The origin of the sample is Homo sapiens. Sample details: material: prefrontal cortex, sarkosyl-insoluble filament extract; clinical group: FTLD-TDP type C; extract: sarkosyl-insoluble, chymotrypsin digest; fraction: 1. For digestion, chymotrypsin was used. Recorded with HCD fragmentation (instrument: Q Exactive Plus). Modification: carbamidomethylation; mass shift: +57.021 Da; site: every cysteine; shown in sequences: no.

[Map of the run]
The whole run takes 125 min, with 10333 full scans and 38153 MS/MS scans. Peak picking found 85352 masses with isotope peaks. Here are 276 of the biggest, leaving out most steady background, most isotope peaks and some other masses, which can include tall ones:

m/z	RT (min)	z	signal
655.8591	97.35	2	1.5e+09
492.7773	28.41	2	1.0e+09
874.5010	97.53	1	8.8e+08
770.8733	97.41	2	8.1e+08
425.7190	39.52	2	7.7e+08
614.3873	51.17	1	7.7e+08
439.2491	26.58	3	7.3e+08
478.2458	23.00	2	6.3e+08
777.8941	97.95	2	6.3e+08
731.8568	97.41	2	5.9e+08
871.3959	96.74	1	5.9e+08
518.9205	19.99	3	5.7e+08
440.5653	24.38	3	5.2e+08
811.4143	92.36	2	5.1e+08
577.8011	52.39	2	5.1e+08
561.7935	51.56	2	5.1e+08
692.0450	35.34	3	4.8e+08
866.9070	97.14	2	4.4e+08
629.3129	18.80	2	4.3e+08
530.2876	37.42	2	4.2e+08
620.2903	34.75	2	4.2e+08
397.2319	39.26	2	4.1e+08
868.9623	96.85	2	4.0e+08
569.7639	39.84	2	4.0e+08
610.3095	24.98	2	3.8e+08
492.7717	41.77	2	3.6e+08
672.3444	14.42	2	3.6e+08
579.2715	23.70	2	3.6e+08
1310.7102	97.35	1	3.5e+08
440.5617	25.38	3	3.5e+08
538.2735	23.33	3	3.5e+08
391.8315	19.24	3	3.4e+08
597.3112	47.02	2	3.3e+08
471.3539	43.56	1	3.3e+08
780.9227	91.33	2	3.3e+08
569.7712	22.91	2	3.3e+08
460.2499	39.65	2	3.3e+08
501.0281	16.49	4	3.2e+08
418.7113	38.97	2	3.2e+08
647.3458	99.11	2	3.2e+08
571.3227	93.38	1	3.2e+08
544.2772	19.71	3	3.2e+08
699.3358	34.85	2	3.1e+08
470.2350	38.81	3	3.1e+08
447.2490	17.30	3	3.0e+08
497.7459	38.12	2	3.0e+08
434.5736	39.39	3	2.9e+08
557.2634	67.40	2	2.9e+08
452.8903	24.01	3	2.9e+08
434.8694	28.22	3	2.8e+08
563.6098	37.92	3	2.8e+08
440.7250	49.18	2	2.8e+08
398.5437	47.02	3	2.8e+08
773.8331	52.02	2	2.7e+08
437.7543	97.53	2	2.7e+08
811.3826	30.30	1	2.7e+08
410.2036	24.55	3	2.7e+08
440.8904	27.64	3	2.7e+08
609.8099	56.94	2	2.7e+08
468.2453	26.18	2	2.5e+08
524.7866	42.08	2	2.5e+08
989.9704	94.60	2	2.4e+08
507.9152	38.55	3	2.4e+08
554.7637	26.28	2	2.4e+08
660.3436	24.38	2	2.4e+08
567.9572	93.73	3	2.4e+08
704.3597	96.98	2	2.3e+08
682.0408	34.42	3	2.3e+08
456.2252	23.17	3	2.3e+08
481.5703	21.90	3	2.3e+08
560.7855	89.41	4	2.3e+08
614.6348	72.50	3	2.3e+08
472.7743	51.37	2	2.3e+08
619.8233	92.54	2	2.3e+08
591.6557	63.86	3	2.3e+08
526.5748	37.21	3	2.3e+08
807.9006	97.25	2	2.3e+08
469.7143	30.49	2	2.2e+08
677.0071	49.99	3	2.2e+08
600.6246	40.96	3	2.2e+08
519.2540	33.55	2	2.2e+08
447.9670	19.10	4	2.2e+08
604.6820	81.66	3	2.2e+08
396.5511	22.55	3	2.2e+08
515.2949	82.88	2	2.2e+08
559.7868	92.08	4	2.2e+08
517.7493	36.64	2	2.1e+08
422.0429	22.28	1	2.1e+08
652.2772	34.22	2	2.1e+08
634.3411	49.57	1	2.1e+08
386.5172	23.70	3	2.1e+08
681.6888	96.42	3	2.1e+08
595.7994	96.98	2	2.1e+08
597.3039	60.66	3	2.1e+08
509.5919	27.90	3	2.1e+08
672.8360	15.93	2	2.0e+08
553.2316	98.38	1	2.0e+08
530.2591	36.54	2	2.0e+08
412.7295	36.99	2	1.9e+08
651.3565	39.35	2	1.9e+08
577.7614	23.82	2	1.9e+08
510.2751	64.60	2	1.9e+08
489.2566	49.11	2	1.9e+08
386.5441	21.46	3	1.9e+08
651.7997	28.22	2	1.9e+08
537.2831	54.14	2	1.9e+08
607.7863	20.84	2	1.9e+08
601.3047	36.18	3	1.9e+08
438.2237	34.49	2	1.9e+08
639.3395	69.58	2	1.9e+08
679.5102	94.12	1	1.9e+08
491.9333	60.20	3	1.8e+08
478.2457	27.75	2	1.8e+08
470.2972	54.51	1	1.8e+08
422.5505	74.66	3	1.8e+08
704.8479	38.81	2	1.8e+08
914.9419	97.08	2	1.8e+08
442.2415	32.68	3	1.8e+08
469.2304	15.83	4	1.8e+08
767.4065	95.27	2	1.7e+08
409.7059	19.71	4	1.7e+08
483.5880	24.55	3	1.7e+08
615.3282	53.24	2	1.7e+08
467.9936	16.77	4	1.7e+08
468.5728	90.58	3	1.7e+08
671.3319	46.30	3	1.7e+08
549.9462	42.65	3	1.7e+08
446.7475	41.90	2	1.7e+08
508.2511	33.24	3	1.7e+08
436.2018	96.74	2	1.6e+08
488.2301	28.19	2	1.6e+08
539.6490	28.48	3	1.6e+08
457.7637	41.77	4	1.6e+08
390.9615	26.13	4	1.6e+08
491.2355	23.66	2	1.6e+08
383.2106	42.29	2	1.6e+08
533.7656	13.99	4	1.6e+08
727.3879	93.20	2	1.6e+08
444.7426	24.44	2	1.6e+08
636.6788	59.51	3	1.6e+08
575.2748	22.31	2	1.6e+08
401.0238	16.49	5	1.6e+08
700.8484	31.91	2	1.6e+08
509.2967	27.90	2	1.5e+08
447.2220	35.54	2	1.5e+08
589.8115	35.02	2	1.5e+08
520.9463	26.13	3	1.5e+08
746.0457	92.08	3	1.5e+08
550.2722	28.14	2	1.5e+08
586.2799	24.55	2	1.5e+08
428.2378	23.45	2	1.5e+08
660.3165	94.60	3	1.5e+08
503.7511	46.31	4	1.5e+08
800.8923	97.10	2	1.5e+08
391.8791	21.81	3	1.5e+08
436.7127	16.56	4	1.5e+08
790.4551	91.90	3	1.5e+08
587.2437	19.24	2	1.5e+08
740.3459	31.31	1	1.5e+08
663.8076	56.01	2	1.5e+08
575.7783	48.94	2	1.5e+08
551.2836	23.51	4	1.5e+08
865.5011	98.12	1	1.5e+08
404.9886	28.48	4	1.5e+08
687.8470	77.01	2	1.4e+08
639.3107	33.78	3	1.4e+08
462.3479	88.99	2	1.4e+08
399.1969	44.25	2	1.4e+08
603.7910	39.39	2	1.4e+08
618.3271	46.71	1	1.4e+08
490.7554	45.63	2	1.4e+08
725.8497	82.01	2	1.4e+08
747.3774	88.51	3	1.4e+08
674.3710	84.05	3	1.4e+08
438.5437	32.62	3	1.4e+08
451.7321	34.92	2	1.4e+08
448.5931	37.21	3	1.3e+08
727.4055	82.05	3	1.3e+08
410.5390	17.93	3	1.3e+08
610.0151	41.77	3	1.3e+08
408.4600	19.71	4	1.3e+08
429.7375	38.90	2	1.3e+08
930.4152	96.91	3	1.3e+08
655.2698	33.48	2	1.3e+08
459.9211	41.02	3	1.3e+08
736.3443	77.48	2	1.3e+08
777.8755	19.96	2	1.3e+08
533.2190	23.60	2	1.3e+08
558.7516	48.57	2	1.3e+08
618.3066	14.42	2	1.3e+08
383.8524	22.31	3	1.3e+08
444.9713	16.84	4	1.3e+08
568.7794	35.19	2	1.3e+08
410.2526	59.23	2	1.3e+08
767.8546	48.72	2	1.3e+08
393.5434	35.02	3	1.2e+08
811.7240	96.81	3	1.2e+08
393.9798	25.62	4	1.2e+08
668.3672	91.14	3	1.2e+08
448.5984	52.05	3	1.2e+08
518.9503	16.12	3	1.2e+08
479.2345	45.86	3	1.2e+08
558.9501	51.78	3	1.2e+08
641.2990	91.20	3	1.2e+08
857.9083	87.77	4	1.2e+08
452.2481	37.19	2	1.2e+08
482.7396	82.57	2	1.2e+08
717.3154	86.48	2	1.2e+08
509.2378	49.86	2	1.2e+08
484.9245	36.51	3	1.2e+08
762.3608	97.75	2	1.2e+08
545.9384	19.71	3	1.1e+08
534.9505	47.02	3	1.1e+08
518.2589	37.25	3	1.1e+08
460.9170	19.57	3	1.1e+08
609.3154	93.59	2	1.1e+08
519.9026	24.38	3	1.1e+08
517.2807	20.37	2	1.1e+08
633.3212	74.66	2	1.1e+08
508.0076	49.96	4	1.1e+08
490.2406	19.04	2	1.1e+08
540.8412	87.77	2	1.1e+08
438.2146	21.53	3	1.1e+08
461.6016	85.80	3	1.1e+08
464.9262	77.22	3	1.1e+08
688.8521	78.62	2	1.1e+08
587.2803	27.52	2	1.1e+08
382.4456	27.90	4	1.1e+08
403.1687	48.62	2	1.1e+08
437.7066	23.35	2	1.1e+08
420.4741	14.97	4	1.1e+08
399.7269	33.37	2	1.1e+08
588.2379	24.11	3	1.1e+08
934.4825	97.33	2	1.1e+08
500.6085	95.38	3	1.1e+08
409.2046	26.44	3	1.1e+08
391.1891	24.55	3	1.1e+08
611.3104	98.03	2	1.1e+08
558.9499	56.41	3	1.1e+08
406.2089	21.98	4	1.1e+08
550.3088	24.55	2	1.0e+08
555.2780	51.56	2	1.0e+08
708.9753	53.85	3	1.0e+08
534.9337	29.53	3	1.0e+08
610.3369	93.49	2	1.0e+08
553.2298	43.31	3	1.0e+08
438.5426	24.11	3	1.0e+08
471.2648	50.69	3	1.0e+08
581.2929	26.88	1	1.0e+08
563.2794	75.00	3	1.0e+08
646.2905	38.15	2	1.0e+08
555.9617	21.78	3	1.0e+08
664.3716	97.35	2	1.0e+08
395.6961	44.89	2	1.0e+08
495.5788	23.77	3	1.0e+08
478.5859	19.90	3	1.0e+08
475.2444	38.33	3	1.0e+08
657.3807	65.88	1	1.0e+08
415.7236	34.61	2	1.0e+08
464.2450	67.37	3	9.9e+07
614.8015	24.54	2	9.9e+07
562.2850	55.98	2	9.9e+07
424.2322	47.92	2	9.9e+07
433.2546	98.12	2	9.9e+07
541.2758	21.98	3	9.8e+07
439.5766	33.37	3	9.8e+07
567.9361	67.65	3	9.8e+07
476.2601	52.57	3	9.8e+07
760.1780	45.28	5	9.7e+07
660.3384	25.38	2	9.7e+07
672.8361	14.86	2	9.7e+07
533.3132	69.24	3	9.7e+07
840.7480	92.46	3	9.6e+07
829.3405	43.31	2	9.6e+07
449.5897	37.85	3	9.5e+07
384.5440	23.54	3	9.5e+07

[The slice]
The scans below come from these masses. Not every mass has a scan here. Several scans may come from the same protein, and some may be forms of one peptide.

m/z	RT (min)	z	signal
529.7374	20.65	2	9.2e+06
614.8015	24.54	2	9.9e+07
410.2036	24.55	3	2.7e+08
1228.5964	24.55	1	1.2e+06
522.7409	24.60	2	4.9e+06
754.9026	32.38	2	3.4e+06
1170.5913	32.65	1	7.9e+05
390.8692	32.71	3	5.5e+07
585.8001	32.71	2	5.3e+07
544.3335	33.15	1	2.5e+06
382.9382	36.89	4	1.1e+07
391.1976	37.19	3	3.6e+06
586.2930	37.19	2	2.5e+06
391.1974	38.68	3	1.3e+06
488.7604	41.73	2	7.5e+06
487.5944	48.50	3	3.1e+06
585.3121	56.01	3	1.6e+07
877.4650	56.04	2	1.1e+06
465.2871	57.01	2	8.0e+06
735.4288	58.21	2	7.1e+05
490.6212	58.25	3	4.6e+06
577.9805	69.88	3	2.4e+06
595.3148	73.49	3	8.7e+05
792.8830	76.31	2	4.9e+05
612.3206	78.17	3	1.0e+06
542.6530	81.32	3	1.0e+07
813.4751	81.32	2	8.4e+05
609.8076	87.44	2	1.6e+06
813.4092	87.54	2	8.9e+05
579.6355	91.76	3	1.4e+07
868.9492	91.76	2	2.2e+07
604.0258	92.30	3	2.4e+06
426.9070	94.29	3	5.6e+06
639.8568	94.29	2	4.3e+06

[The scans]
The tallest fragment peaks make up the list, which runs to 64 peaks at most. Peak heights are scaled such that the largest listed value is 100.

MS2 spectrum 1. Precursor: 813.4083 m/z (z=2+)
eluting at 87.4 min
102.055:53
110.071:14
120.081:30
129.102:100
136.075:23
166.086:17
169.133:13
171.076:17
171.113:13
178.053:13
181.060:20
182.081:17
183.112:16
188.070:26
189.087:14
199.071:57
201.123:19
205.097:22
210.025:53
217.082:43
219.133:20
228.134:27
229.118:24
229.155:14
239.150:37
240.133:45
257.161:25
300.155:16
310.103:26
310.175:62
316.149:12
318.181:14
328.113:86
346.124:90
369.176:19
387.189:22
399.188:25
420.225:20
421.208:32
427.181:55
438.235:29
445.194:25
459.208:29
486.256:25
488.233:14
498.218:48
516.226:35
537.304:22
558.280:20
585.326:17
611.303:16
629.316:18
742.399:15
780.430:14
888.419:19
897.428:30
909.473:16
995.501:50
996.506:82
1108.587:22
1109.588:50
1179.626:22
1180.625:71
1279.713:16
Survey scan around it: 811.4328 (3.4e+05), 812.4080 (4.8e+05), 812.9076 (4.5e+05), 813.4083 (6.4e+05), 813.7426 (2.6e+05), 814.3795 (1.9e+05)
Peptide candidates:
1. ESEVAISEELVQKY isolated at M+2	near certain
Source protein: Reticulon-4 (RTN4, Q9NQC3)
Annotation: 102.055: a(1), 136.075: imm. Y, 171.113: int VA, 182.081: y(1), 183.112: int IS-H2O, 189.087: a(2), 199.071: b(2)-H2O, 201.123: int IS, 217.082: b(2), 228.134: int VQ, 229.118: int EV, 257.161: int QK, 300.155: int EVA, 310.175: y(2), 316.149: int SEV, 328.113: b(3)-H2O, 346.124: b(3), 387.189: int SEVA, 420.225: y(3)-H2O, 421.208: y(3)-NH3, 427.181: b(4)-H2O, 438.235: y(3), 445.194: b(4), 459.208: int ISEE, 488.233: a(5), 498.218: b(5)-H2O, 516.226: b(5), 537.304: y(4), 611.303: b(6)-H2O, 629.316: b(6), 995.501: y(8), 996.506: y(8) iso1, 1108.587: y(9), 1109.588: y(9) iso1, 1179.626: y(10), 1180.625: y(10) iso1

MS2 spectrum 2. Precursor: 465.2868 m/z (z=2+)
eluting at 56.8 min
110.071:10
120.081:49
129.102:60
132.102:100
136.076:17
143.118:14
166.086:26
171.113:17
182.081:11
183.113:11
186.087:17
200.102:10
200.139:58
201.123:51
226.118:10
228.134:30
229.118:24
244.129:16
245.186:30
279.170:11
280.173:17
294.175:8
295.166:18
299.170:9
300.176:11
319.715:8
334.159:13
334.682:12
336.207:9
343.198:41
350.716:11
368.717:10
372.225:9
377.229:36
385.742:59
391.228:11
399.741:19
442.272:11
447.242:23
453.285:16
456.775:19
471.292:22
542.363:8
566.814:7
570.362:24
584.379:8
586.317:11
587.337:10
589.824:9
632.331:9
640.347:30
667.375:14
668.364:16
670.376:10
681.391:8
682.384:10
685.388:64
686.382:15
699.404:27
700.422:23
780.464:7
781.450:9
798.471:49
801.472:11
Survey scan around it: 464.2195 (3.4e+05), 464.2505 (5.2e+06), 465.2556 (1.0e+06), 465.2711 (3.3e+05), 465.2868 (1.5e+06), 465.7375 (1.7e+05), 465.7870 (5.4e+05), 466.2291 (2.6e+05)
Peptide candidates:
1. KDKVVDLL	near certain
Source protein: a variant or close relative of Reticulon-4 (RTN4, Q9NQC3)
Annotation: 132.102: y(1), 226.118: b(2)-H2O, 244.129: b(2), 245.186: y(2), 334.682: b(6)-NH3 2+, 343.198: b(6) 2+, 372.225: b(3), 391.228: b(7)-NH3 2+, 399.741: b(7) 2+, 453.285: b(4)-H2O, 456.775: precursor-NH3 2+, 471.292: b(4), 542.363: a(5), 570.362: b(5), 667.375: b(6)-H2O, 668.364: b(6)-NH3, 685.388: b(6), 780.464: b(7)-H2O, 781.450: b(7)-NH3, 798.471: b(7), 801.472: y(7)

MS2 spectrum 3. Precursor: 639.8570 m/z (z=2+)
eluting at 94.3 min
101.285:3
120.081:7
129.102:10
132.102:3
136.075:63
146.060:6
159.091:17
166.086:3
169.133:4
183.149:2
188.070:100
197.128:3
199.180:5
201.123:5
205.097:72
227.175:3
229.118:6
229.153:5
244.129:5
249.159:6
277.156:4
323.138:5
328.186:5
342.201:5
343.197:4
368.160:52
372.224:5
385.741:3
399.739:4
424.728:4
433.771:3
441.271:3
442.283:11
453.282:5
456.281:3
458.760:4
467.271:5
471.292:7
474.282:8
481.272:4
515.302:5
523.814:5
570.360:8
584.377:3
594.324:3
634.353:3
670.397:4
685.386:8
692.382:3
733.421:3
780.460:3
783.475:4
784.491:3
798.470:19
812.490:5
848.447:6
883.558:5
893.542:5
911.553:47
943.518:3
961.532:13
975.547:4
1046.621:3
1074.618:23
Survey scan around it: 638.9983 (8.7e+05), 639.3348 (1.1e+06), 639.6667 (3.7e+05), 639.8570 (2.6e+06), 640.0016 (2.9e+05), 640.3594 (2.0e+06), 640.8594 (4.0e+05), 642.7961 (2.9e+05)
Against scan 2, this peptide measures about 349.14 Da heavier. Recurring here: scan 2's b(2), b(3), b(4), b(5), b(6), b(6) 2+, b(7) and b(7) 2+. Moved by the same mass: scan 2's y(2) to 594.324 (y(4) here).
Peptide candidates:
1. KDKVVDLLYW	near certain
Source protein: a variant or close relative of Reticulon-4 (RTN4, Q9NQC3)
Annotation: 136.075: imm. Y, 159.091: imm. W, 199.180: int LL-CO, 201.123: int DL-CO, 205.097: y(1), 227.175: int LL, 229.118: int DL, 244.129: b(2), 249.159: int LY-CO, 277.156: int LY, 328.186: int VDL, 342.201: int DLL, 343.197: b(6) 2+, 368.160: y(2), 372.224: b(3), 399.739: b(7) 2+, 441.271: int VDLL, 453.282: b(4)-H2O, 456.281: b(8) 2+, 471.292: b(4), 570.360: b(5), 594.324: y(4), 685.386: b(6), 780.460: b(7)-H2O, 798.470: b(7), 883.558: a(8), 893.542: b(8)-H2O, 911.553: b(8), 1046.621: a(9), 1074.618: b(9)

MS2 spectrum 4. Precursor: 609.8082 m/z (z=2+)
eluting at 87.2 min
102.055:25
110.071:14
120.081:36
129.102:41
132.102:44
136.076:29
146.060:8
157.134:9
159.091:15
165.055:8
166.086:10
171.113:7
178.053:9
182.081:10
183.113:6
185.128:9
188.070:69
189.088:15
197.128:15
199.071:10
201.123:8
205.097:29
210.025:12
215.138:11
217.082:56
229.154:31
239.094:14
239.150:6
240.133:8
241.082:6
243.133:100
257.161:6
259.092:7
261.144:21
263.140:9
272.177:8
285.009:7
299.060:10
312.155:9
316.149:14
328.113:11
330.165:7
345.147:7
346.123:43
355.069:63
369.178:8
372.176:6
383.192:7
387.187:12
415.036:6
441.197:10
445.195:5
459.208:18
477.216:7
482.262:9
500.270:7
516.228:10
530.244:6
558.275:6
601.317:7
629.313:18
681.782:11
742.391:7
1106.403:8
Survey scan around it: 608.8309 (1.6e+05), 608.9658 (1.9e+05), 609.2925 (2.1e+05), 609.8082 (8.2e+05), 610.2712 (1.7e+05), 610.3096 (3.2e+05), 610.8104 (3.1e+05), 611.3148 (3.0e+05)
Peptide candidates:
1. LESEVAISEEL	near certain
Source protein: Reticulon-4 (RTN4, Q9NQC3)
Annotation: 102.055: imm. E, 132.102: y(1), 215.138: a(2), 243.133: b(2), 261.144: y(2), 312.155: b(3)-H2O, 316.149: int SEV, 328.113: int ESE-H2O, 330.165: b(3), 346.123: int ESE, 372.176: y(3)-H2O, 387.187: int SEVA, 441.197: b(4)-H2O, 445.195: int ESEV, 459.208: b(4), 477.216: y(4), 558.275: b(5), 601.317: a(6), 629.313: b(6), 742.391: b(7)

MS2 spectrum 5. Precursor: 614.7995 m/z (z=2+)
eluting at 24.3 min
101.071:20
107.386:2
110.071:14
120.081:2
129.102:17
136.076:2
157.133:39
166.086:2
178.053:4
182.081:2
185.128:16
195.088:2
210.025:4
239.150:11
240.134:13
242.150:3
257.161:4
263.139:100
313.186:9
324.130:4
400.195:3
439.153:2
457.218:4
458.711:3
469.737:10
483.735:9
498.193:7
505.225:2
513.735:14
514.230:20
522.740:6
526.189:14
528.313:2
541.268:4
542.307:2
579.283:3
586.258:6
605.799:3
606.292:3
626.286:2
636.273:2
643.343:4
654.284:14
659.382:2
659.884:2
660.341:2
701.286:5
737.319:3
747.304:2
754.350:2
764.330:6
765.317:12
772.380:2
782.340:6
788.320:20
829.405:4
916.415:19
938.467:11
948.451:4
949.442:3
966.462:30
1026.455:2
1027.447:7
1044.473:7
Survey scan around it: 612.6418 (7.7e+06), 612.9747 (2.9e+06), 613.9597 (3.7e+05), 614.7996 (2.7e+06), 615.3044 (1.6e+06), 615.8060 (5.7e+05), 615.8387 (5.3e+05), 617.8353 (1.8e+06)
Peptide candidates:
1. AIQKSDEGHPF	near certain
Source protein: Reticulon-4 (RTN4, Q9NQC3)
Annotation: 101.071: imm. Q, 110.071: imm. H, 120.081: imm. F, 157.133: a(2), 166.086: y(1), 185.128: b(2), 195.088: int GH, 242.150: int IQ, 257.161: int QK, 263.139: y(2), 313.186: b(3), 324.130: int EGH, 400.195: y(3), 439.153: int DEGH, 457.218: y(4), 458.711: y(8) 2+, 483.735: b(9) 2+, 513.735: y(9)-H2O 2+, 514.230: y(9)-NH3 2+, 522.740: y(9) 2+, 528.313: b(5), 579.283: y(10) 2+, 586.258: y(5), 605.799: precursor-H2O 2+, 606.292: precursor-NH3 2+, 643.343: b(6), 701.286: y(6), 772.380: b(7), 788.320: y(7), 829.405: b(8), 916.415: y(8), 938.467: a(9), 948.451: b(9)-H2O, 949.442: b(9)-NH3, 966.462: b(9), 1026.455: y(9)-H2O, 1027.447: y(9)-NH3, 1044.473: y(9)

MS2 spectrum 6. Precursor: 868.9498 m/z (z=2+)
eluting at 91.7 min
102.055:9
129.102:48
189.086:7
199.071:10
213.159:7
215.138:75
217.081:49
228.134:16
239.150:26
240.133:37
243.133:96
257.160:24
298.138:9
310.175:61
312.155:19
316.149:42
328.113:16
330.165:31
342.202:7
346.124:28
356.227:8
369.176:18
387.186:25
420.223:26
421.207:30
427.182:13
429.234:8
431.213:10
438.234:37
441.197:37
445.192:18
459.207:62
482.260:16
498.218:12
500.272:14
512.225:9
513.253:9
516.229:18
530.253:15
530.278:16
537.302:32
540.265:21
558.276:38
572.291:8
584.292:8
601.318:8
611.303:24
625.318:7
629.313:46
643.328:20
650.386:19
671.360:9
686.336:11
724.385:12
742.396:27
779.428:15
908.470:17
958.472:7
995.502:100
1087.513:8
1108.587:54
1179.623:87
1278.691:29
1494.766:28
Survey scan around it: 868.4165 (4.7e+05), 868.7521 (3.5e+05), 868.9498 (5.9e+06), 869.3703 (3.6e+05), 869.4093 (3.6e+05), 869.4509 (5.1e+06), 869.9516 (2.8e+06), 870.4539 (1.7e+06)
Compared with scan 4, the neutral mass is about 518.28 Da heavier. Shared peaks include scan 4's b(2), b(3), b(4), b(5), b(6) and b(7). Moved by the same mass: that scan's y(1) to 650.386 (y(5) here), y(2) to 779.428 (y(6) here), y(4) to 995.502 (y(8) here).
Peptide candidates:
1. LESEVAISEELVQKY	near certain
Source protein: Reticulon-4 (RTN4, Q9NQC3)
Annotation: 102.055: imm. E, 189.086: int ES-CO, 199.071: int ES-H2O, 213.159: int LV, 215.138: a(2), 217.081: int ES, 228.134: int VQ, 243.133: b(2), 257.160: int QK, 298.138: int SEV-H2O, 310.175: y(2), 312.155: b(3)-H2O, 316.149: int SEV, 328.113: int ESE-H2O, 330.165: b(3), 342.202: int ELV, 346.124: int ESE, 356.227: int VQK, 387.186: int SEVA, 420.223: y(3)-H2O, 421.207: y(3)-NH3, 431.213: a(4), 438.234: y(3), 441.197: b(4)-H2O, 445.192: int ESEV, 459.207: b(4), 530.278: a(5), 537.302: y(4), 540.265: b(5)-H2O, 558.276: b(5), 601.318: a(6), 611.303: b(6)-H2O, 629.313: b(6), 650.386: y(5), 724.385: b(7)-H2O, 742.396: b(7), 779.428: y(6), 908.470: y(7), 958.472: b(9), 995.502: y(8), 1087.513: b(10), 1108.587: y(9), 1179.623: y(10), 1278.691: y(11), 1494.766: y(13)

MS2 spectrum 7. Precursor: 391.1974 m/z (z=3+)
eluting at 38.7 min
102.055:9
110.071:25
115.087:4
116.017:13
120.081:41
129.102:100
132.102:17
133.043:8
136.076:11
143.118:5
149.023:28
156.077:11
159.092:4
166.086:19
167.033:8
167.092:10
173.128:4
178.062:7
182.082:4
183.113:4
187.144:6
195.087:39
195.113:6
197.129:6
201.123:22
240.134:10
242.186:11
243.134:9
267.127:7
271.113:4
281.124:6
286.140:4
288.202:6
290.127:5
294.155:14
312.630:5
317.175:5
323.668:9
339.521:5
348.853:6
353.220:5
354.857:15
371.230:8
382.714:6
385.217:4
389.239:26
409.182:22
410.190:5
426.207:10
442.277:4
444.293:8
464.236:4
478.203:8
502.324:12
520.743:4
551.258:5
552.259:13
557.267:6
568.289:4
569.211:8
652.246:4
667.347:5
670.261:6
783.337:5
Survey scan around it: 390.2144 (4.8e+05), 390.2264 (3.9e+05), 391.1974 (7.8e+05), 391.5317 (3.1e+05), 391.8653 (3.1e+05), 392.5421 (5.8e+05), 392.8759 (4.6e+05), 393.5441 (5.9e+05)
Peptide candidates:
1. GHVN[+0.9840]CTIKEL	near certain
Source protein: Reticulon-4 (RTN4, Q9NQC3)
Annotation: 102.055: imm. E, 110.071: imm. H, 132.102: y(1), 133.043: imm. C(cam), 167.092: a(2), 195.087: b(2), 243.134: y(2)-H2O, 294.155: b(3), 371.230: y(3)-H2O, 389.239: y(3), 409.182: b(4), 502.324: y(4), 520.743: b(9) 2+, 569.211: b(5), 652.246: b(6)-H2O, 670.261: b(6), 783.337: b(7)

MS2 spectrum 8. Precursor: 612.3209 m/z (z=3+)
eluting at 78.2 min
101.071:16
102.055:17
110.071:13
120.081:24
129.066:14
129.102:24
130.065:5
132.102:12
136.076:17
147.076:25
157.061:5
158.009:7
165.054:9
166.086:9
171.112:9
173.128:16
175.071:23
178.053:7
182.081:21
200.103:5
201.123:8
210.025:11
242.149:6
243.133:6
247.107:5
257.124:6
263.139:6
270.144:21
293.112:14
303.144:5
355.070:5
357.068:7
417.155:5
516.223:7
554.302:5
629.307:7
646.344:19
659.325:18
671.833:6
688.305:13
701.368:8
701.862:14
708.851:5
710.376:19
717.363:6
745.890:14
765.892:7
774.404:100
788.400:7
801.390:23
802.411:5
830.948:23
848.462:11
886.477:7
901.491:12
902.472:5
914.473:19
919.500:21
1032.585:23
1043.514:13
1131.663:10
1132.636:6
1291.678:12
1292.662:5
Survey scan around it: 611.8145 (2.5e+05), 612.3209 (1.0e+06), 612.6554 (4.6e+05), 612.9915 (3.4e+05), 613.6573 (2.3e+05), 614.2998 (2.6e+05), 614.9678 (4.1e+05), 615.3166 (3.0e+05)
Peptide candidates:
1. SSLGAQCVIASRKMDVL	near certain
Source protein: 2,4-dienoyl-CoA reductase [(3E)-enoyl-CoA-producing], mitochondrial (DECR1, Q16698)
Annotation: 101.071: imm. Q, 129.066: int GA, 132.102: y(1), 147.076: a(2), 157.061: b(2)-H2O, 171.112: int LG, 173.128: int SL-CO, 175.071: b(2), 200.103: int AQ, 201.123: int SL, 242.149: int LGA, 257.124: int GAQ, 270.144: b(3)-H2O, 417.155: int GAQC, 554.302: y(15) 3+, 646.344: y(11) 2+, 701.368: y(12)-H2O 2+, 701.862: y(12)-NH3 2+, 710.376: y(12) 2+, 745.890: y(13) 2+, 765.892: y(14)-NH3 2+, 774.404: y(14) 2+, 830.948: y(15) 2+, 848.462: y(7), 901.491: y(8)-H2O, 902.472: y(8)-NH3, 919.500: y(8), 1032.585: y(9), 1131.663: y(10), 1291.678: y(11)

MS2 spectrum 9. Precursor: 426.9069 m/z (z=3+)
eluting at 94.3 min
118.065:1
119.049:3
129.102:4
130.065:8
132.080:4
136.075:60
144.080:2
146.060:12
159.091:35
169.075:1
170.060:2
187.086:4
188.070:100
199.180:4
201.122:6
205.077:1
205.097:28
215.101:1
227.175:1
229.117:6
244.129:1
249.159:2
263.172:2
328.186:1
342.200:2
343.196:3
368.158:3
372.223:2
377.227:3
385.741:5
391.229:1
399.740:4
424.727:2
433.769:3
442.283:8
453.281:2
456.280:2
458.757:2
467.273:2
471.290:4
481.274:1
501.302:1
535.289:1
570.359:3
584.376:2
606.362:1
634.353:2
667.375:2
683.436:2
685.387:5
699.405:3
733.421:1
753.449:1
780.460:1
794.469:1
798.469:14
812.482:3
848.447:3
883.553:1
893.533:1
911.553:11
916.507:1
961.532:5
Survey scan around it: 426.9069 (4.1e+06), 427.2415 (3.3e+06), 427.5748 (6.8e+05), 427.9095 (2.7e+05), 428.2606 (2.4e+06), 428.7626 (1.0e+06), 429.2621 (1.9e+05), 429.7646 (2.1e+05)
Same neutral mass as scan 3, in a different charge state and at about the same time. Recurring here: scan 3's b(6), b(6) 2+, b(7), b(7) 2+, b(8), b(8) 2+, y(1) and y(2).
Peptide candidates:
1. KDKVVDLLYW	near certain
Source protein: a variant or close relative of Reticulon-4 (RTN4, Q9NQC3)
Annotation: 136.075: imm. Y, 159.091: imm. W, 187.086: y(1)-H2O, 199.180: int LL-CO, 201.122: int DL-CO, 205.097: y(1), 215.101: int VD, 227.175: int LL, 229.117: int DL, 244.129: b(2), 328.186: int VDL, 342.200: int DLL, 343.196: b(6) 2+, 368.158: y(2), 372.223: b(3), 391.229: b(7)-NH3 2+, 399.740: b(7) 2+, 453.281: b(4)-H2O, 456.280: b(8) 2+, 471.290: b(4), 570.359: b(5), 667.375: b(6)-H2O, 685.387: b(6), 780.460: b(7)-H2O, 798.469: b(7), 883.553: a(8), 911.553: b(8)

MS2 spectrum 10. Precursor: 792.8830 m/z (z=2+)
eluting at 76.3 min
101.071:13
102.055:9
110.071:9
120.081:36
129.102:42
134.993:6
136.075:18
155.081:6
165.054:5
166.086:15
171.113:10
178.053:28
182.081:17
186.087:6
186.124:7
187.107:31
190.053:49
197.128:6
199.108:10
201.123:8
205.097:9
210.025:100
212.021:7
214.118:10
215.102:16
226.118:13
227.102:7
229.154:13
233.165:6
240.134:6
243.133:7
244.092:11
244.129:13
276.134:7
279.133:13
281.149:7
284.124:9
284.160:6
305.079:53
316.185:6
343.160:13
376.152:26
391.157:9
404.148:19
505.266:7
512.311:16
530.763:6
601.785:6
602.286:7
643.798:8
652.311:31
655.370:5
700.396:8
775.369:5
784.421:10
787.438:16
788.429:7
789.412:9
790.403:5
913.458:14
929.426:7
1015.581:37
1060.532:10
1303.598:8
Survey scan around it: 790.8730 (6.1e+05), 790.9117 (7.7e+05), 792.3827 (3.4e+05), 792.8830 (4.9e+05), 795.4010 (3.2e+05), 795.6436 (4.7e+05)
Peptide candidates:
1. TPQKSLEEFQDVY isolated at M+1	near certain
Source protein: Mitogen-activated protein kinase 8 (MAPK8, P45983)
Annotation: 101.071: imm. Q, 102.055: imm. E, 120.081: imm. F, 136.075: imm. Y, 171.113: a(2), 182.081: y(1), 199.108: b(2), 281.149: y(2), 343.160: int QDV, 391.157: int FQD, 530.763: b(9) 2+, 643.798: b(11)-NH3 2+, 652.311: b(11) 2+, 655.370: b(6), 784.421: b(7), 913.458: b(8), 1060.532: b(9), 1303.598: b(11)

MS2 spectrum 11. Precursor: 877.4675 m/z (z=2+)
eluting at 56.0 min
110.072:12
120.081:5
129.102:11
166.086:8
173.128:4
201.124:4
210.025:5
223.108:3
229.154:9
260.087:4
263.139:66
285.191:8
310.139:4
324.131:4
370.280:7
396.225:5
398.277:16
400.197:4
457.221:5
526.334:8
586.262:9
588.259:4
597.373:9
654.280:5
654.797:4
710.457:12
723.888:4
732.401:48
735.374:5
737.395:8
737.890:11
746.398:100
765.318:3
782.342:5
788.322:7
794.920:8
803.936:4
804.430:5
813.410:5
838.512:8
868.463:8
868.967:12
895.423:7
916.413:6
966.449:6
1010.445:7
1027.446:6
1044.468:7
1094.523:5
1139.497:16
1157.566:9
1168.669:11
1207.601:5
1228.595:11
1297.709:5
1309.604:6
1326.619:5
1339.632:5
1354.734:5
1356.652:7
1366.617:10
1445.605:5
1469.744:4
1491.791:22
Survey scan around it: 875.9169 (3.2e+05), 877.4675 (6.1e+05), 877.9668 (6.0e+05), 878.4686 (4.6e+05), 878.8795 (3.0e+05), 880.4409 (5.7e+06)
Compared with scan 5, this peptide measures about 525.34 Da heavier. Recurring here: scan 5's y(1), y(2), y(3), y(4), y(5), y(7), y(8) and y(9). Shifted by that mass: that scan's b(2) to 710.457 (b(7) here), b(3) to 838.512 (b(8) here), b(6) to 1168.669 (b(11) here), b(7) to 1297.709 (b(12) here), b(8) to 1354.734 (b(13) here).
Peptide candidates:
1. KGVIQAIQKSDEGHPF	near certain
Source protein: Reticulon-4 (RTN4, Q9NQC3)
Annotation: 110.072: imm. H, 120.081: imm. F, 166.086: y(1), 263.139: y(2), 285.191: b(3), 324.131: int EGH, 370.280: a(4), 398.277: b(4), 400.197: y(3), 457.221: y(4), 526.334: b(5), 586.262: y(5), 597.373: b(6), 710.457: b(7), 735.374: y(13) 2+, 737.395: b(14)-H2O 2+, 737.890: b(14)-NH3 2+, 746.398: b(14) 2+, 788.322: y(7), 794.920: b(15) 2+, 813.410: y(15) 2+, 838.512: b(8), 868.463: precursor-H2O 2+, 868.967: precursor-H2O 2+ iso1, 916.413: y(8), 1027.446: y(9)-NH3, 1044.468: y(9), 1157.566: y(10), 1168.669: b(11), 1228.595: y(11), 1297.709: b(12), 1339.632: y(12)-NH3, 1354.734: b(13), 1356.652: y(12), 1469.744: y(13), 1491.791: b(14)
Another precursor seems to contribute: SDGEGGIEDENRSVSGF (2+), giving 223.108: y(2), 260.087: b(3), 310.139: y(3), 895.423: y(8), 1139.497: y(10), 1309.604: y(12), 1366.617: y(13), 1445.605: b(14)

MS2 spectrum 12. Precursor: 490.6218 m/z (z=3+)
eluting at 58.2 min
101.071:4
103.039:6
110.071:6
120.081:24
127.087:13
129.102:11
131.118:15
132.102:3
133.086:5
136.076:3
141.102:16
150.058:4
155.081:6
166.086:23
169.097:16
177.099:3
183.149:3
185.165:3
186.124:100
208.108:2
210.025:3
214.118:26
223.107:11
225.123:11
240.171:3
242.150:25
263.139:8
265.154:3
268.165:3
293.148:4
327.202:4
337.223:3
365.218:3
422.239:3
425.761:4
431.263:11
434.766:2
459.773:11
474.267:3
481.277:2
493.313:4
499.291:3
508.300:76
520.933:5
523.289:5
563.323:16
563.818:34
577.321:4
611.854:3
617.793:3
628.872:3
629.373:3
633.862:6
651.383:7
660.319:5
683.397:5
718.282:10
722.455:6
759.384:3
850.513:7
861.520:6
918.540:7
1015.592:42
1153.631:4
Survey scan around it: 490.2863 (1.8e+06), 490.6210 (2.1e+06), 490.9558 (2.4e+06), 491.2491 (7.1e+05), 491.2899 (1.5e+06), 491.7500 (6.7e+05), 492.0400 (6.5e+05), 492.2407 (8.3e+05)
Peptide candidates:
1. NVIQPGPIKTKGAF	near certain
Source protein: 2,4-dienoyl-CoA reductase [(3E)-enoyl-CoA-producing], mitochondrial (DECR1, Q16698)
Annotation: 101.071: imm. Q, 120.081: imm. F, 127.087: int PG-CO, 155.081: int PG, 166.086: y(1), 186.124: a(2), 214.118: b(2), 242.150: int IQ, 268.165: int GPI, 327.202: b(3), 365.218: int PGPI, 422.239: y(4), 431.263: y(8) 2+, 459.773: y(9) 2+, 493.313: int PGPIK, 499.291: y(10)-H2O 2+, 508.300: y(10) 2+, 523.289: y(5), 563.323: y(11)-H2O 2+, 563.818: y(11)-NH3 2+, 628.872: y(12) 2+, 629.373: y(12) 2+ iso1, 651.383: y(6), 861.520: y(8), 918.540: y(9), 1015.592: y(10)

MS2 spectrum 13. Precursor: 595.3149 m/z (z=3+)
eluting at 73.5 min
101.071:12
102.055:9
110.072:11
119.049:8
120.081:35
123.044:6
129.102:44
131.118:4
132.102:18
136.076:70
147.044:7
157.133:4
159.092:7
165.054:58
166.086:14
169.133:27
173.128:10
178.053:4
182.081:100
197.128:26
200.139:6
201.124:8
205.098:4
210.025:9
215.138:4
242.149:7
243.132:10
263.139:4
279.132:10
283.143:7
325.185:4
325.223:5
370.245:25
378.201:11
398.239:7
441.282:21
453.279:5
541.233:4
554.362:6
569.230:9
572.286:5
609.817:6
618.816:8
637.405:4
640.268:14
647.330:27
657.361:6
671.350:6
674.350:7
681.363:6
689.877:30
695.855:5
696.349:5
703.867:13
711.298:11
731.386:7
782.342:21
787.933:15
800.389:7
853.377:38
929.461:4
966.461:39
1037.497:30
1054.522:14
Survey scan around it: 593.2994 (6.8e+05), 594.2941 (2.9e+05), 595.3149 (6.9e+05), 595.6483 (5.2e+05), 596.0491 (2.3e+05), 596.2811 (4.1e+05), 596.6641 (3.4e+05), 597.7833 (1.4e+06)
Peptide candidates:
1. STQDHAAAAIAKAGIPVY	near certain
Source protein: Adenosylhomocysteinase (AHCY, P23526)
Annotation: 101.071: imm. Q, 110.072: imm. H, 136.076: imm. Y, 169.133: int PV-CO, 182.081: y(1), 197.128: int PV, 200.139: int AK, 242.149: int AGI, 263.139: y(2)-H2O, 370.245: int KAGI, 378.201: y(3), 541.233: a(5), 569.230: b(5), 609.817: b(13)-H2O 2+, 618.816: b(13) 2+, 640.268: b(6), 647.330: b(14) 2+, 703.867: b(15) 2+, 711.298: b(7), 782.342: b(8), 853.377: b(9), 966.461: b(10), 1037.497: b(11)

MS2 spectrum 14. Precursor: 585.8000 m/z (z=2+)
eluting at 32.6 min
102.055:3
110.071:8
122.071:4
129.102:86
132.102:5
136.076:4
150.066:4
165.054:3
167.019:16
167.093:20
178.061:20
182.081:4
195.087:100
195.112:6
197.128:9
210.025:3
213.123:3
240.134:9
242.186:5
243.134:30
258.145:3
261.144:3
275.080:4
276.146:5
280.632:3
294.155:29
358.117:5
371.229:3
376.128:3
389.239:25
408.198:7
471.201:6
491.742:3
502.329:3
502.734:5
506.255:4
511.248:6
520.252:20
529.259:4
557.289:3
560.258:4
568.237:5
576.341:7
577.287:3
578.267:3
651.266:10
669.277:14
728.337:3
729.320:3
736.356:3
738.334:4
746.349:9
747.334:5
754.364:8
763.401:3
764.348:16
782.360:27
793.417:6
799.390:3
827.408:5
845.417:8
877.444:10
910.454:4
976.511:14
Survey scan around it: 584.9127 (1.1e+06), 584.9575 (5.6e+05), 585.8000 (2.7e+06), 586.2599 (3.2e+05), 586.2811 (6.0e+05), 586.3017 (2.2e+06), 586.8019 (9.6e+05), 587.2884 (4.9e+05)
Compared with scan 7, the neutral mass is about 0.98 Da lighter. The peaks in common include scan 7's b(2), b(3), y(1) and y(3). Shifted by that mass, divided by the ion's charge: that scan's b(4) to 408.198, b(6) to 669.277, b(7) to 782.360, b(9) 2+ to 520.252.
Peptide candidates:
1. GHVNCTIKEL	near certain
Source protein: Reticulon-4 (RTN4, Q9NQC3)
Annotation: 102.055: imm. E, 110.071: imm. H, 132.102: y(1), 167.093: a(2), 195.087: b(2), 240.134: int KE-H2O, 242.186: int IK, 243.134: y(2)-H2O, 258.145: int KE, 261.144: y(2), 275.080: int NC, 276.146: b(3)-H2O, 294.155: b(3), 358.117: int NCT-H2O, 371.229: y(3)-H2O, 376.128: int NCT, 389.239: y(3), 408.198: b(4), 511.248: b(9)-H2O 2+, 520.252: b(9) 2+, 557.289: y(9) 2+, 577.287: precursor-NH3 2+, 651.266: b(6)-H2O, 669.277: b(6), 754.364: a(7), 763.401: y(6), 764.348: b(7)-H2O, 782.360: b(7), 877.444: y(7), 910.454: b(8), 976.511: y(8)

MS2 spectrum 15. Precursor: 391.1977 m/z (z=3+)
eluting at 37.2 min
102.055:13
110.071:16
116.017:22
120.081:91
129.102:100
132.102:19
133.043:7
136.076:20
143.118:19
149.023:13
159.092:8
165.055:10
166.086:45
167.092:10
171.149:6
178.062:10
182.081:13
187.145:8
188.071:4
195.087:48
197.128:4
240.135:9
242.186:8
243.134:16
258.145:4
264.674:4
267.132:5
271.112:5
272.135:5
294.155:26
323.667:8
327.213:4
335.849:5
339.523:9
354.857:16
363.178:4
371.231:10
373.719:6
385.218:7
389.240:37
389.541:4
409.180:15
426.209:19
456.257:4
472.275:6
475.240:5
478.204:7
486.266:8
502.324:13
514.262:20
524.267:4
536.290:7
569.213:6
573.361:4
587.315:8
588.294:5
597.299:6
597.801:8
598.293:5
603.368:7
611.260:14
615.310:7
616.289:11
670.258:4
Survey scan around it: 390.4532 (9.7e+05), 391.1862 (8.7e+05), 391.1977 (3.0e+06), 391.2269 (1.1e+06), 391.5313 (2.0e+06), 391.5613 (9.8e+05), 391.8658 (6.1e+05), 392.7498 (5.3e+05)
The same precursor as scan 7. Shared peaks include scan 7's b(2), b(3), b(4), b(5), b(6), y(1), y(3) and y(4).
Peptide candidates:
1. GHVN[+0.9840]CTIKEL	near certain
Source protein: Reticulon-4 (RTN4, Q9NQC3)
Annotation: 102.055: imm. E, 110.071: imm. H, 132.102: y(1), 133.043: imm. C(cam), 167.092: a(2), 195.087: b(2), 243.134: y(2)-H2O, 294.155: b(3), 371.231: y(3)-H2O, 389.240: y(3), 409.180: b(4), 472.275: int TIKE, 502.324: y(4), 569.213: b(5), 603.368: y(5), 670.258: b(6)

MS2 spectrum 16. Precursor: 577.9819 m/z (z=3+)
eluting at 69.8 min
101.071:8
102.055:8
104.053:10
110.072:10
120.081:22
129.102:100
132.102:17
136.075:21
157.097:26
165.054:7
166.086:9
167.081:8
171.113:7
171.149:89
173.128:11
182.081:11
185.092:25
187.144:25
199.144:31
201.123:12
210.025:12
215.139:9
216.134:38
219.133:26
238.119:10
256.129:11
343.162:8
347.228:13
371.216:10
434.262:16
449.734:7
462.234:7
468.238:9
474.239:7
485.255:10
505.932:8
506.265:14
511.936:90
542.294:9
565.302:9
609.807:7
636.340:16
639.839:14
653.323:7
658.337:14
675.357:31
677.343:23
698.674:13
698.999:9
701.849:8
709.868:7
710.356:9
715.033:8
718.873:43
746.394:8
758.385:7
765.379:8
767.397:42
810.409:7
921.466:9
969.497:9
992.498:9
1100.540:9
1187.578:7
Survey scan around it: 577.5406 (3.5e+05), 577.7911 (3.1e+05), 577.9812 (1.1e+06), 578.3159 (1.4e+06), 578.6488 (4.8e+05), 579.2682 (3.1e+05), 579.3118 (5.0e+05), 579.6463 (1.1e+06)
Peptide candidates:
1. VVPSASAKAGVEAMSKSL	near certain
Source protein: 2,4-dienoyl-CoA reductase [(3E)-enoyl-CoA-producing], mitochondrial (DECR1, Q16698)
Annotation: 102.055: imm. E, 104.053: imm. M, 132.102: y(1), 171.149: a(2), 199.144: b(2), 201.123: y(2)-H2O, 219.133: y(2), 238.119: int PSA-H2O, 256.129: int PSA, 343.162: int PSAS, 347.228: y(3), 434.262: y(4), 511.936: y(16) 3+, 542.294: int PSASAK, 565.302: y(5), 636.340: y(6), 639.839: y(13) 2+, 675.357: y(14) 2+, 709.868: y(15)-H2O 2+, 710.356: y(15)-NH3 2+, 718.873: y(15) 2+, 758.385: y(16)-H2O 2+, 765.379: y(7), 767.397: y(16) 2+, 921.466: y(9), 992.498: y(10)

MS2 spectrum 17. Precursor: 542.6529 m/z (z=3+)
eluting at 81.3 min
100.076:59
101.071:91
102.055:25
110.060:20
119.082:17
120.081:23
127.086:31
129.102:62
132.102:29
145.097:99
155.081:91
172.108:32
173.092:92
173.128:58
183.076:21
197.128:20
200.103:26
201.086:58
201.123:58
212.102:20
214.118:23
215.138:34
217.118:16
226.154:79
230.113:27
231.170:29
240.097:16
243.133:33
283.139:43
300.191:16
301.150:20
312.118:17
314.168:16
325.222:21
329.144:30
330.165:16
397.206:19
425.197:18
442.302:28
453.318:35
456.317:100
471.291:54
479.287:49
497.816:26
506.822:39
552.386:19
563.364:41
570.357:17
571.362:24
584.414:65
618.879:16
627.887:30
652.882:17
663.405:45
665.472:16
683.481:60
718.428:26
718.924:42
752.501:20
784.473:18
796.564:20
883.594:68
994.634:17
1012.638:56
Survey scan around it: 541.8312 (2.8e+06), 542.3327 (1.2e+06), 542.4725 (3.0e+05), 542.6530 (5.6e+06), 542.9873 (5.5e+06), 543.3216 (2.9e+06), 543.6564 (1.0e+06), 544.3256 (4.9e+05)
Peptide candidates:
1. ATQAEIESIVKPKVL	near certain
Source protein: Reticulon-4 (RTN4, Q9NQC3)
Annotation: 101.071: imm. Q, 102.055: imm. E, 132.102: y(1), 145.097: a(2), 155.081: b(2)-H2O, 172.108: int QA-CO, 173.092: b(2), 173.128: int SI-CO, 183.076: int AE-H2O, 200.103: int QA, 201.086: int AE, 201.123: int SI, 212.102: int TQ-H2O, 215.138: int EI-CO, 226.154: int KP, 230.113: int TQ, 231.170: y(2), 243.133: int EI, 283.139: b(3)-H2O, 300.191: int SIV, 301.150: b(3), 314.168: int AEI, 325.222: int VKP, 329.144: int QAE, 330.165: int IES, 442.302: y(8) 2+, 453.318: int VKPK, 456.317: y(4), 497.816: y(9)-H2O 2+, 506.822: y(9) 2+, 563.364: y(10) 2+, 584.414: y(5), 618.879: y(11)-H2O 2+, 627.887: y(11) 2+, 663.405: y(12) 2+, 683.481: y(6), 718.428: y(13)-H2O 2+, 718.924: y(13)-NH3 2+, 796.564: y(7), 883.594: y(8), 994.634: y(9)-H2O, 1012.638: y(9)

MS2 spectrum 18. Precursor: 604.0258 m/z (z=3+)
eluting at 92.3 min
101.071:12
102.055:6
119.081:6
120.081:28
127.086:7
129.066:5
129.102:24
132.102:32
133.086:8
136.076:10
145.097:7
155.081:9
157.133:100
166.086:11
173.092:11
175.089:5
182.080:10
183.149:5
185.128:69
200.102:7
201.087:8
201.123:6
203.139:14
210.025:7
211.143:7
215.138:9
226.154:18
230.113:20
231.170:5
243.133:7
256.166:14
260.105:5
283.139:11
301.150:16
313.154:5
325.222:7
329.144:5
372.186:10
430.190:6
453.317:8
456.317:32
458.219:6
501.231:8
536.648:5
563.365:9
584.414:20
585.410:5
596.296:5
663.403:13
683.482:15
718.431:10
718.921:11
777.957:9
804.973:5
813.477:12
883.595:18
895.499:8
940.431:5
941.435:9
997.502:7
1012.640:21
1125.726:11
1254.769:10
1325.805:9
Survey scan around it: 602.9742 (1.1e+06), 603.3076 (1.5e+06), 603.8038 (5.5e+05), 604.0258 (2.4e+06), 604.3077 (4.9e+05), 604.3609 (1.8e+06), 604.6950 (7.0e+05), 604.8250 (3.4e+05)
Against scan 17, the neutral mass is about 184.12 Da heavier. Recurring here: scan 17's y(2), y(4), y(5), y(6), y(8), y(9), y(10) 2+ and y(12) 2+.
Peptide candidates:
1. ALATQAEIESIVKPKVL	near certain
Source protein: Reticulon-4 (RTN4, Q9NQC3)
Annotation: 101.071: imm. Q, 102.055: imm. E, 132.102: y(1), 145.097: int AT-CO, 155.081: int AT-H2O, 157.133: a(2), 173.092: int AT, 185.128: b(2), 200.102: int QA, 201.087: int AE, 201.123: int SI, 215.138: int EI-CO, 226.154: int KP, 230.113: int TQ, 231.170: y(2), 243.133: int EI, 256.166: b(3), 283.139: int ATQ-H2O, 301.150: int ATQ, 325.222: int VKP, 329.144: int QAE, 372.186: int ATQA, 430.190: int TQAE, 453.317: int VKPK, 456.317: y(4), 563.365: y(10) 2+, 584.414: y(5), 663.403: y(12) 2+, 683.482: y(6), 718.431: y(13)-H2O 2+, 718.921: y(13)-NH3 2+, 777.957: y(14) 2+, 813.477: y(15) 2+, 883.595: y(8), 1012.640: y(9), 1125.726: y(10), 1254.769: y(11), 1325.805: y(12)

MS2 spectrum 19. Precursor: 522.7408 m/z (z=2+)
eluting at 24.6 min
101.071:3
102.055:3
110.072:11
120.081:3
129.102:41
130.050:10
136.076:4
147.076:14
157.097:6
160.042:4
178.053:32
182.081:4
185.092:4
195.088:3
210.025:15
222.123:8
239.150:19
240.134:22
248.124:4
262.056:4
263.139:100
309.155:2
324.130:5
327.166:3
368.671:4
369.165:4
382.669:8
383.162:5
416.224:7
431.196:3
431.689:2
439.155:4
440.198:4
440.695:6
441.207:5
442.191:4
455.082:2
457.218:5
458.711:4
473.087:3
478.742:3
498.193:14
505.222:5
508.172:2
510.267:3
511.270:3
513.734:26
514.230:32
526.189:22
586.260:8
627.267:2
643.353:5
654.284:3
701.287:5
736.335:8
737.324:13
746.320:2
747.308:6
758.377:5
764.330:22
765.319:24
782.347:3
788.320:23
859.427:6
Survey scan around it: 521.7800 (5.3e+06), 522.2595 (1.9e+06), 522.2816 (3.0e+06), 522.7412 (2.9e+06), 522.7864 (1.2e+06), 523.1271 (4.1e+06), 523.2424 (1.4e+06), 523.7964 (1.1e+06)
Relative to scan 5, this peptide measures about 184.12 Da lighter. Shared peaks include scan 5's y(2), y(4), y(5), y(6), y(7) and y(8) 2+. Moved by the same mass: that scan's b(9) to 782.347 (b(7) here).
Peptide candidates:
1. QKSDEGHPF	near certain
Source protein: Reticulon-4 (RTN4, Q9NQC3)
Annotation: 101.071: a(1), 102.055: imm. E, 110.072: imm. H, 120.081: imm. F, 195.088: int GH, 239.150: b(2)-H2O, 240.134: b(2)-NH3, 263.139: y(2), 324.130: int EGH, 327.166: b(3)-NH3, 382.669: b(7)-H2O 2+, 383.162: b(7)-NH3 2+, 431.196: b(8)-H2O 2+, 431.689: b(8)-NH3 2+, 439.155: int DEGH, 440.198: b(8) 2+, 441.207: b(4)-H2O, 442.191: b(4)-NH3, 457.218: y(4), 458.711: y(8) 2+, 513.734: precursor-H2O 2+, 514.230: precursor-NH3 2+, 586.260: y(5), 627.267: b(6)-H2O, 701.287: y(6), 764.330: b(7)-H2O, 765.319: b(7)-NH3, 782.347: b(7), 788.320: y(7)

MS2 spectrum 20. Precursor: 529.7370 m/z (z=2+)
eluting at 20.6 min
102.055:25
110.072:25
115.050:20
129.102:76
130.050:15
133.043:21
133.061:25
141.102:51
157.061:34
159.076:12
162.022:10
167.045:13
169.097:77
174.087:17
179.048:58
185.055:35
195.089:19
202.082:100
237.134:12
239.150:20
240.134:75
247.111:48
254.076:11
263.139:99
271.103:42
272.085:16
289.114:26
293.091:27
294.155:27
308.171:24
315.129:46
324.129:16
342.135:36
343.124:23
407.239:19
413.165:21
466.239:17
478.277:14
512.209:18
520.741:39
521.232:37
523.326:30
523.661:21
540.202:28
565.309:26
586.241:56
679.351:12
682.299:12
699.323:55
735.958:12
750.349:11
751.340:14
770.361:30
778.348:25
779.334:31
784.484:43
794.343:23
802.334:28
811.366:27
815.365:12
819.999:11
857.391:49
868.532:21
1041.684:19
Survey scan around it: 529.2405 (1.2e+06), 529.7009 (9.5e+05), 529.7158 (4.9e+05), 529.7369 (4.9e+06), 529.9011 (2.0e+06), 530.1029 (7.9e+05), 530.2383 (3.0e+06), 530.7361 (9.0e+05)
Peptide candidates:
1. SNSALGHVNC	near certain
Source protein: Reticulon-4 (RTN4, Q9NQC3)
Annotation: 110.072: imm. H, 133.043: imm. C(cam), 174.087: a(2), 179.048: y(1), 185.055: b(2)-NH3, 202.082: b(2), 271.103: b(3)-H2O, 272.085: b(3)-NH3, 289.114: b(3), 293.091: y(2), 294.155: int GHV, 308.171: int LGH, 343.124: b(4)-NH3, 407.239: int LGHV, 586.241: y(5), 682.299: y(6)-NH3, 699.323: y(6), 770.361: y(7), 857.391: y(8)

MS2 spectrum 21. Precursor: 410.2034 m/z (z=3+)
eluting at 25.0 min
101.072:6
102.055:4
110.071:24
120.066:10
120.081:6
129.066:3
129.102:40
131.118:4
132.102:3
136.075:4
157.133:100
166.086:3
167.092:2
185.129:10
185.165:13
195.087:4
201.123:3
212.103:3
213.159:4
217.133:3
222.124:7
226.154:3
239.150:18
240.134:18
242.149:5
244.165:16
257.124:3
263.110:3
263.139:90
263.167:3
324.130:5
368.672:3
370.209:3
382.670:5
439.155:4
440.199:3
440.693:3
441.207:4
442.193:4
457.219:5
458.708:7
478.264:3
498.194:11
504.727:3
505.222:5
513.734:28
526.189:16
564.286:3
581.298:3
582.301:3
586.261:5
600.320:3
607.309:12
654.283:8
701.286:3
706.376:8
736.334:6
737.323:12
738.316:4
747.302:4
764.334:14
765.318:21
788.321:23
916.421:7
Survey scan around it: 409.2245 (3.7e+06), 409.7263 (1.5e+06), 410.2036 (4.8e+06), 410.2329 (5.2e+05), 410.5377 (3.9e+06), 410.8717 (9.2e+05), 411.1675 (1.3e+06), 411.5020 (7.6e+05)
The same neutral mass as scan 5, at another charge. Shared peaks include that scan's y(1), y(2), y(4), y(5), y(6), y(7), y(8) and y(8) 2+.
Peptide candidates:
1. AIQKSDEGHPF	near certain
Source protein: Reticulon-4 (RTN4, Q9NQC3)
Annotation: 101.072: imm. Q, 102.055: imm. E, 110.071: imm. H, 120.081: imm. F, 157.133: a(2), 166.086: y(1), 167.092: int GH-CO, 185.129: b(2), 195.087: int GH, 242.149: int IQ, 263.139: y(2), 324.130: int EGH, 439.155: int DEGH, 457.219: y(4), 458.708: y(8) 2+, 513.734: y(9)-H2O 2+, 586.261: y(5), 701.286: y(6), 788.321: y(7), 916.421: y(8)

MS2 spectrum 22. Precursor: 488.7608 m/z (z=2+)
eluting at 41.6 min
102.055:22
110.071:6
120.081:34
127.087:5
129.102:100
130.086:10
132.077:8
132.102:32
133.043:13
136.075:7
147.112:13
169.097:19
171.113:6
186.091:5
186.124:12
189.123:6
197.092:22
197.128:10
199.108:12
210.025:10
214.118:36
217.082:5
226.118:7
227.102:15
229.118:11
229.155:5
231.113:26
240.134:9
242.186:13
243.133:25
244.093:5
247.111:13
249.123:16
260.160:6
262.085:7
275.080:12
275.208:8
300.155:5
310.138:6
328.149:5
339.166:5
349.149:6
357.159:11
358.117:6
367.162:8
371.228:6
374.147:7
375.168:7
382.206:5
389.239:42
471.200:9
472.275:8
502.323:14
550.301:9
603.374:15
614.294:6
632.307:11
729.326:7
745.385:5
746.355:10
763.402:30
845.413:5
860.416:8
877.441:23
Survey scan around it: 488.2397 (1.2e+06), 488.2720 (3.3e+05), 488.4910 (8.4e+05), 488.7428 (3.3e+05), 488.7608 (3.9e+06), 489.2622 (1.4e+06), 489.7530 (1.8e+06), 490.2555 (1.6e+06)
Compared with scan 14, this peptide measures about 194.08 Da lighter. Recurring here: that scan's y(1), y(3), y(6) and y(7). Moved by the same mass: scan 14's b(4) to 214.118 (b(2) here).
Peptide candidates:
1. VNCTIKEL	near certain
Source protein: Reticulon-4 (RTN4, Q9NQC3)
Annotation: 102.055: imm. E, 132.102: y(1), 133.043: imm. C(cam), 186.124: a(2), 197.092: b(2)-NH3, 214.118: b(2), 243.133: y(2)-H2O, 357.159: int CTI-H2O, 371.228: y(3)-H2O, 374.147: b(3), 375.168: int CTI, 382.206: y(6) 2+, 389.239: y(3), 472.275: int TIKE, 502.323: y(4), 603.374: y(5), 745.385: y(6)-H2O, 763.402: y(6), 845.413: b(7), 860.416: y(7)-NH3, 877.441: y(7)

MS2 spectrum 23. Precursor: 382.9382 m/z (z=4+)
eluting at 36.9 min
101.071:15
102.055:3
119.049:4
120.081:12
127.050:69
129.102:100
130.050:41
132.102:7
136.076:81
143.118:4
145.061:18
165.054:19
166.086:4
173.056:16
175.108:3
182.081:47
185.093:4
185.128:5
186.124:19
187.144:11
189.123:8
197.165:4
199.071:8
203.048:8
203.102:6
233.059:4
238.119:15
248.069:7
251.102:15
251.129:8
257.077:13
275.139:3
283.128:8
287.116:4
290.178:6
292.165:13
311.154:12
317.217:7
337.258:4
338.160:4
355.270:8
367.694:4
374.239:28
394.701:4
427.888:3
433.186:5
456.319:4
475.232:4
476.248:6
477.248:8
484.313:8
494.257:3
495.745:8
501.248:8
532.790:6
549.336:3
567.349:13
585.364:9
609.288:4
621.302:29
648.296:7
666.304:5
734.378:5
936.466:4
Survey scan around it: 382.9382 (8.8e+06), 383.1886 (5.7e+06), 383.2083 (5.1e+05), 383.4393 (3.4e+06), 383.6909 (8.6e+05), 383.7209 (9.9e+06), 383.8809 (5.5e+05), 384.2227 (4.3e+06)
Peptide candidates: unidentified

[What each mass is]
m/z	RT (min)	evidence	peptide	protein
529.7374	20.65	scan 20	SNSALGHVNC	RTN4
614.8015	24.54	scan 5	AIQKSDEGHPF	RTN4
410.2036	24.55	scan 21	AIQKSDEGHPF	RTN4
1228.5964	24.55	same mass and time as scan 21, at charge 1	AIQKSDEGHPF	RTN4
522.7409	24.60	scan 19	QKSDEGHPF	RTN4
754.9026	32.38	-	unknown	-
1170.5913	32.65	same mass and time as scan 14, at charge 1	GHVNCTIKEL	RTN4
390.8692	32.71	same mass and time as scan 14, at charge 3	GHVNCTIKEL	RTN4
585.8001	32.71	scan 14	GHVNCTIKEL	RTN4
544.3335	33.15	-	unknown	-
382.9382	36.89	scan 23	unknown	-
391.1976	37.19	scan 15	GHVN[+0.9840]CTIKEL	RTN4
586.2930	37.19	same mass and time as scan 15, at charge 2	GHVN[+0.9840]CTIKEL	RTN4
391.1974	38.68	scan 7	GHVN[+0.9840]CTIKEL	RTN4
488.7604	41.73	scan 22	VNCTIKEL	RTN4
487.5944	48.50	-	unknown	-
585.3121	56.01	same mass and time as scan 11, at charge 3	KGVIQAIQKSDEGHPF	RTN4
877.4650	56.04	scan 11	KGVIQAIQKSDEGHPF	RTN4
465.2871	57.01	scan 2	KDKVVDLL	a variant or close relative of RTN4
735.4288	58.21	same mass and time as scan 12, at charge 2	NVIQPGPIKTKGAF	DECR1
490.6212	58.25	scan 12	NVIQPGPIKTKGAF	DECR1
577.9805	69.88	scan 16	VVPSASAKAGVEAMSKSL	DECR1
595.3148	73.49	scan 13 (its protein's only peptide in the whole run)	STQDHAAAAIAKAGIPVY	AHCY (rests on one peptide)
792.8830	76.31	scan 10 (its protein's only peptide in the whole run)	TPQKSLEEFQDVY isolated at M+1	MAPK8 (rests on one peptide)
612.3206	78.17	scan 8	SSLGAQCVIASRKMDVL	DECR1
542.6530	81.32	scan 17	ATQAEIESIVKPKVL	RTN4
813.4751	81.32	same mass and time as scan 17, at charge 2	ATQAEIESIVKPKVL	RTN4
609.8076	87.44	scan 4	LESEVAISEEL	RTN4
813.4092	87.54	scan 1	ESEVAISEELVQKY isolated at M+2	RTN4
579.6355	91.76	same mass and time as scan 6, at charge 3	LESEVAISEELVQKY	RTN4
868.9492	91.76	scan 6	LESEVAISEELVQKY	RTN4
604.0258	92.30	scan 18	ALATQAEIESIVKPKVL	RTN4
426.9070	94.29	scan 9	KDKVVDLLYW	a variant or close relative of RTN4
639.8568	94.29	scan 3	KDKVVDLLYW	a variant or close relative of RTN4

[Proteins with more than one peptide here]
- Scans 1, 2, 3, 4, 5, 6, 7, 9, 11, 14, 15, 17, 18, 19, 20, 21 and 22: 13 peptides of Reticulon-4 (RTN4, Q9NQC3) or of its close relatives.
- Scans 8, 12 and 16: 3 peptides of 2,4-dienoyl-CoA reductase [(3E)-enoyl-CoA-producing], mitochondrial (DECR1, Q16698). These scans cover residues 80-96, 207-224 and 236-249 of its 335 residues.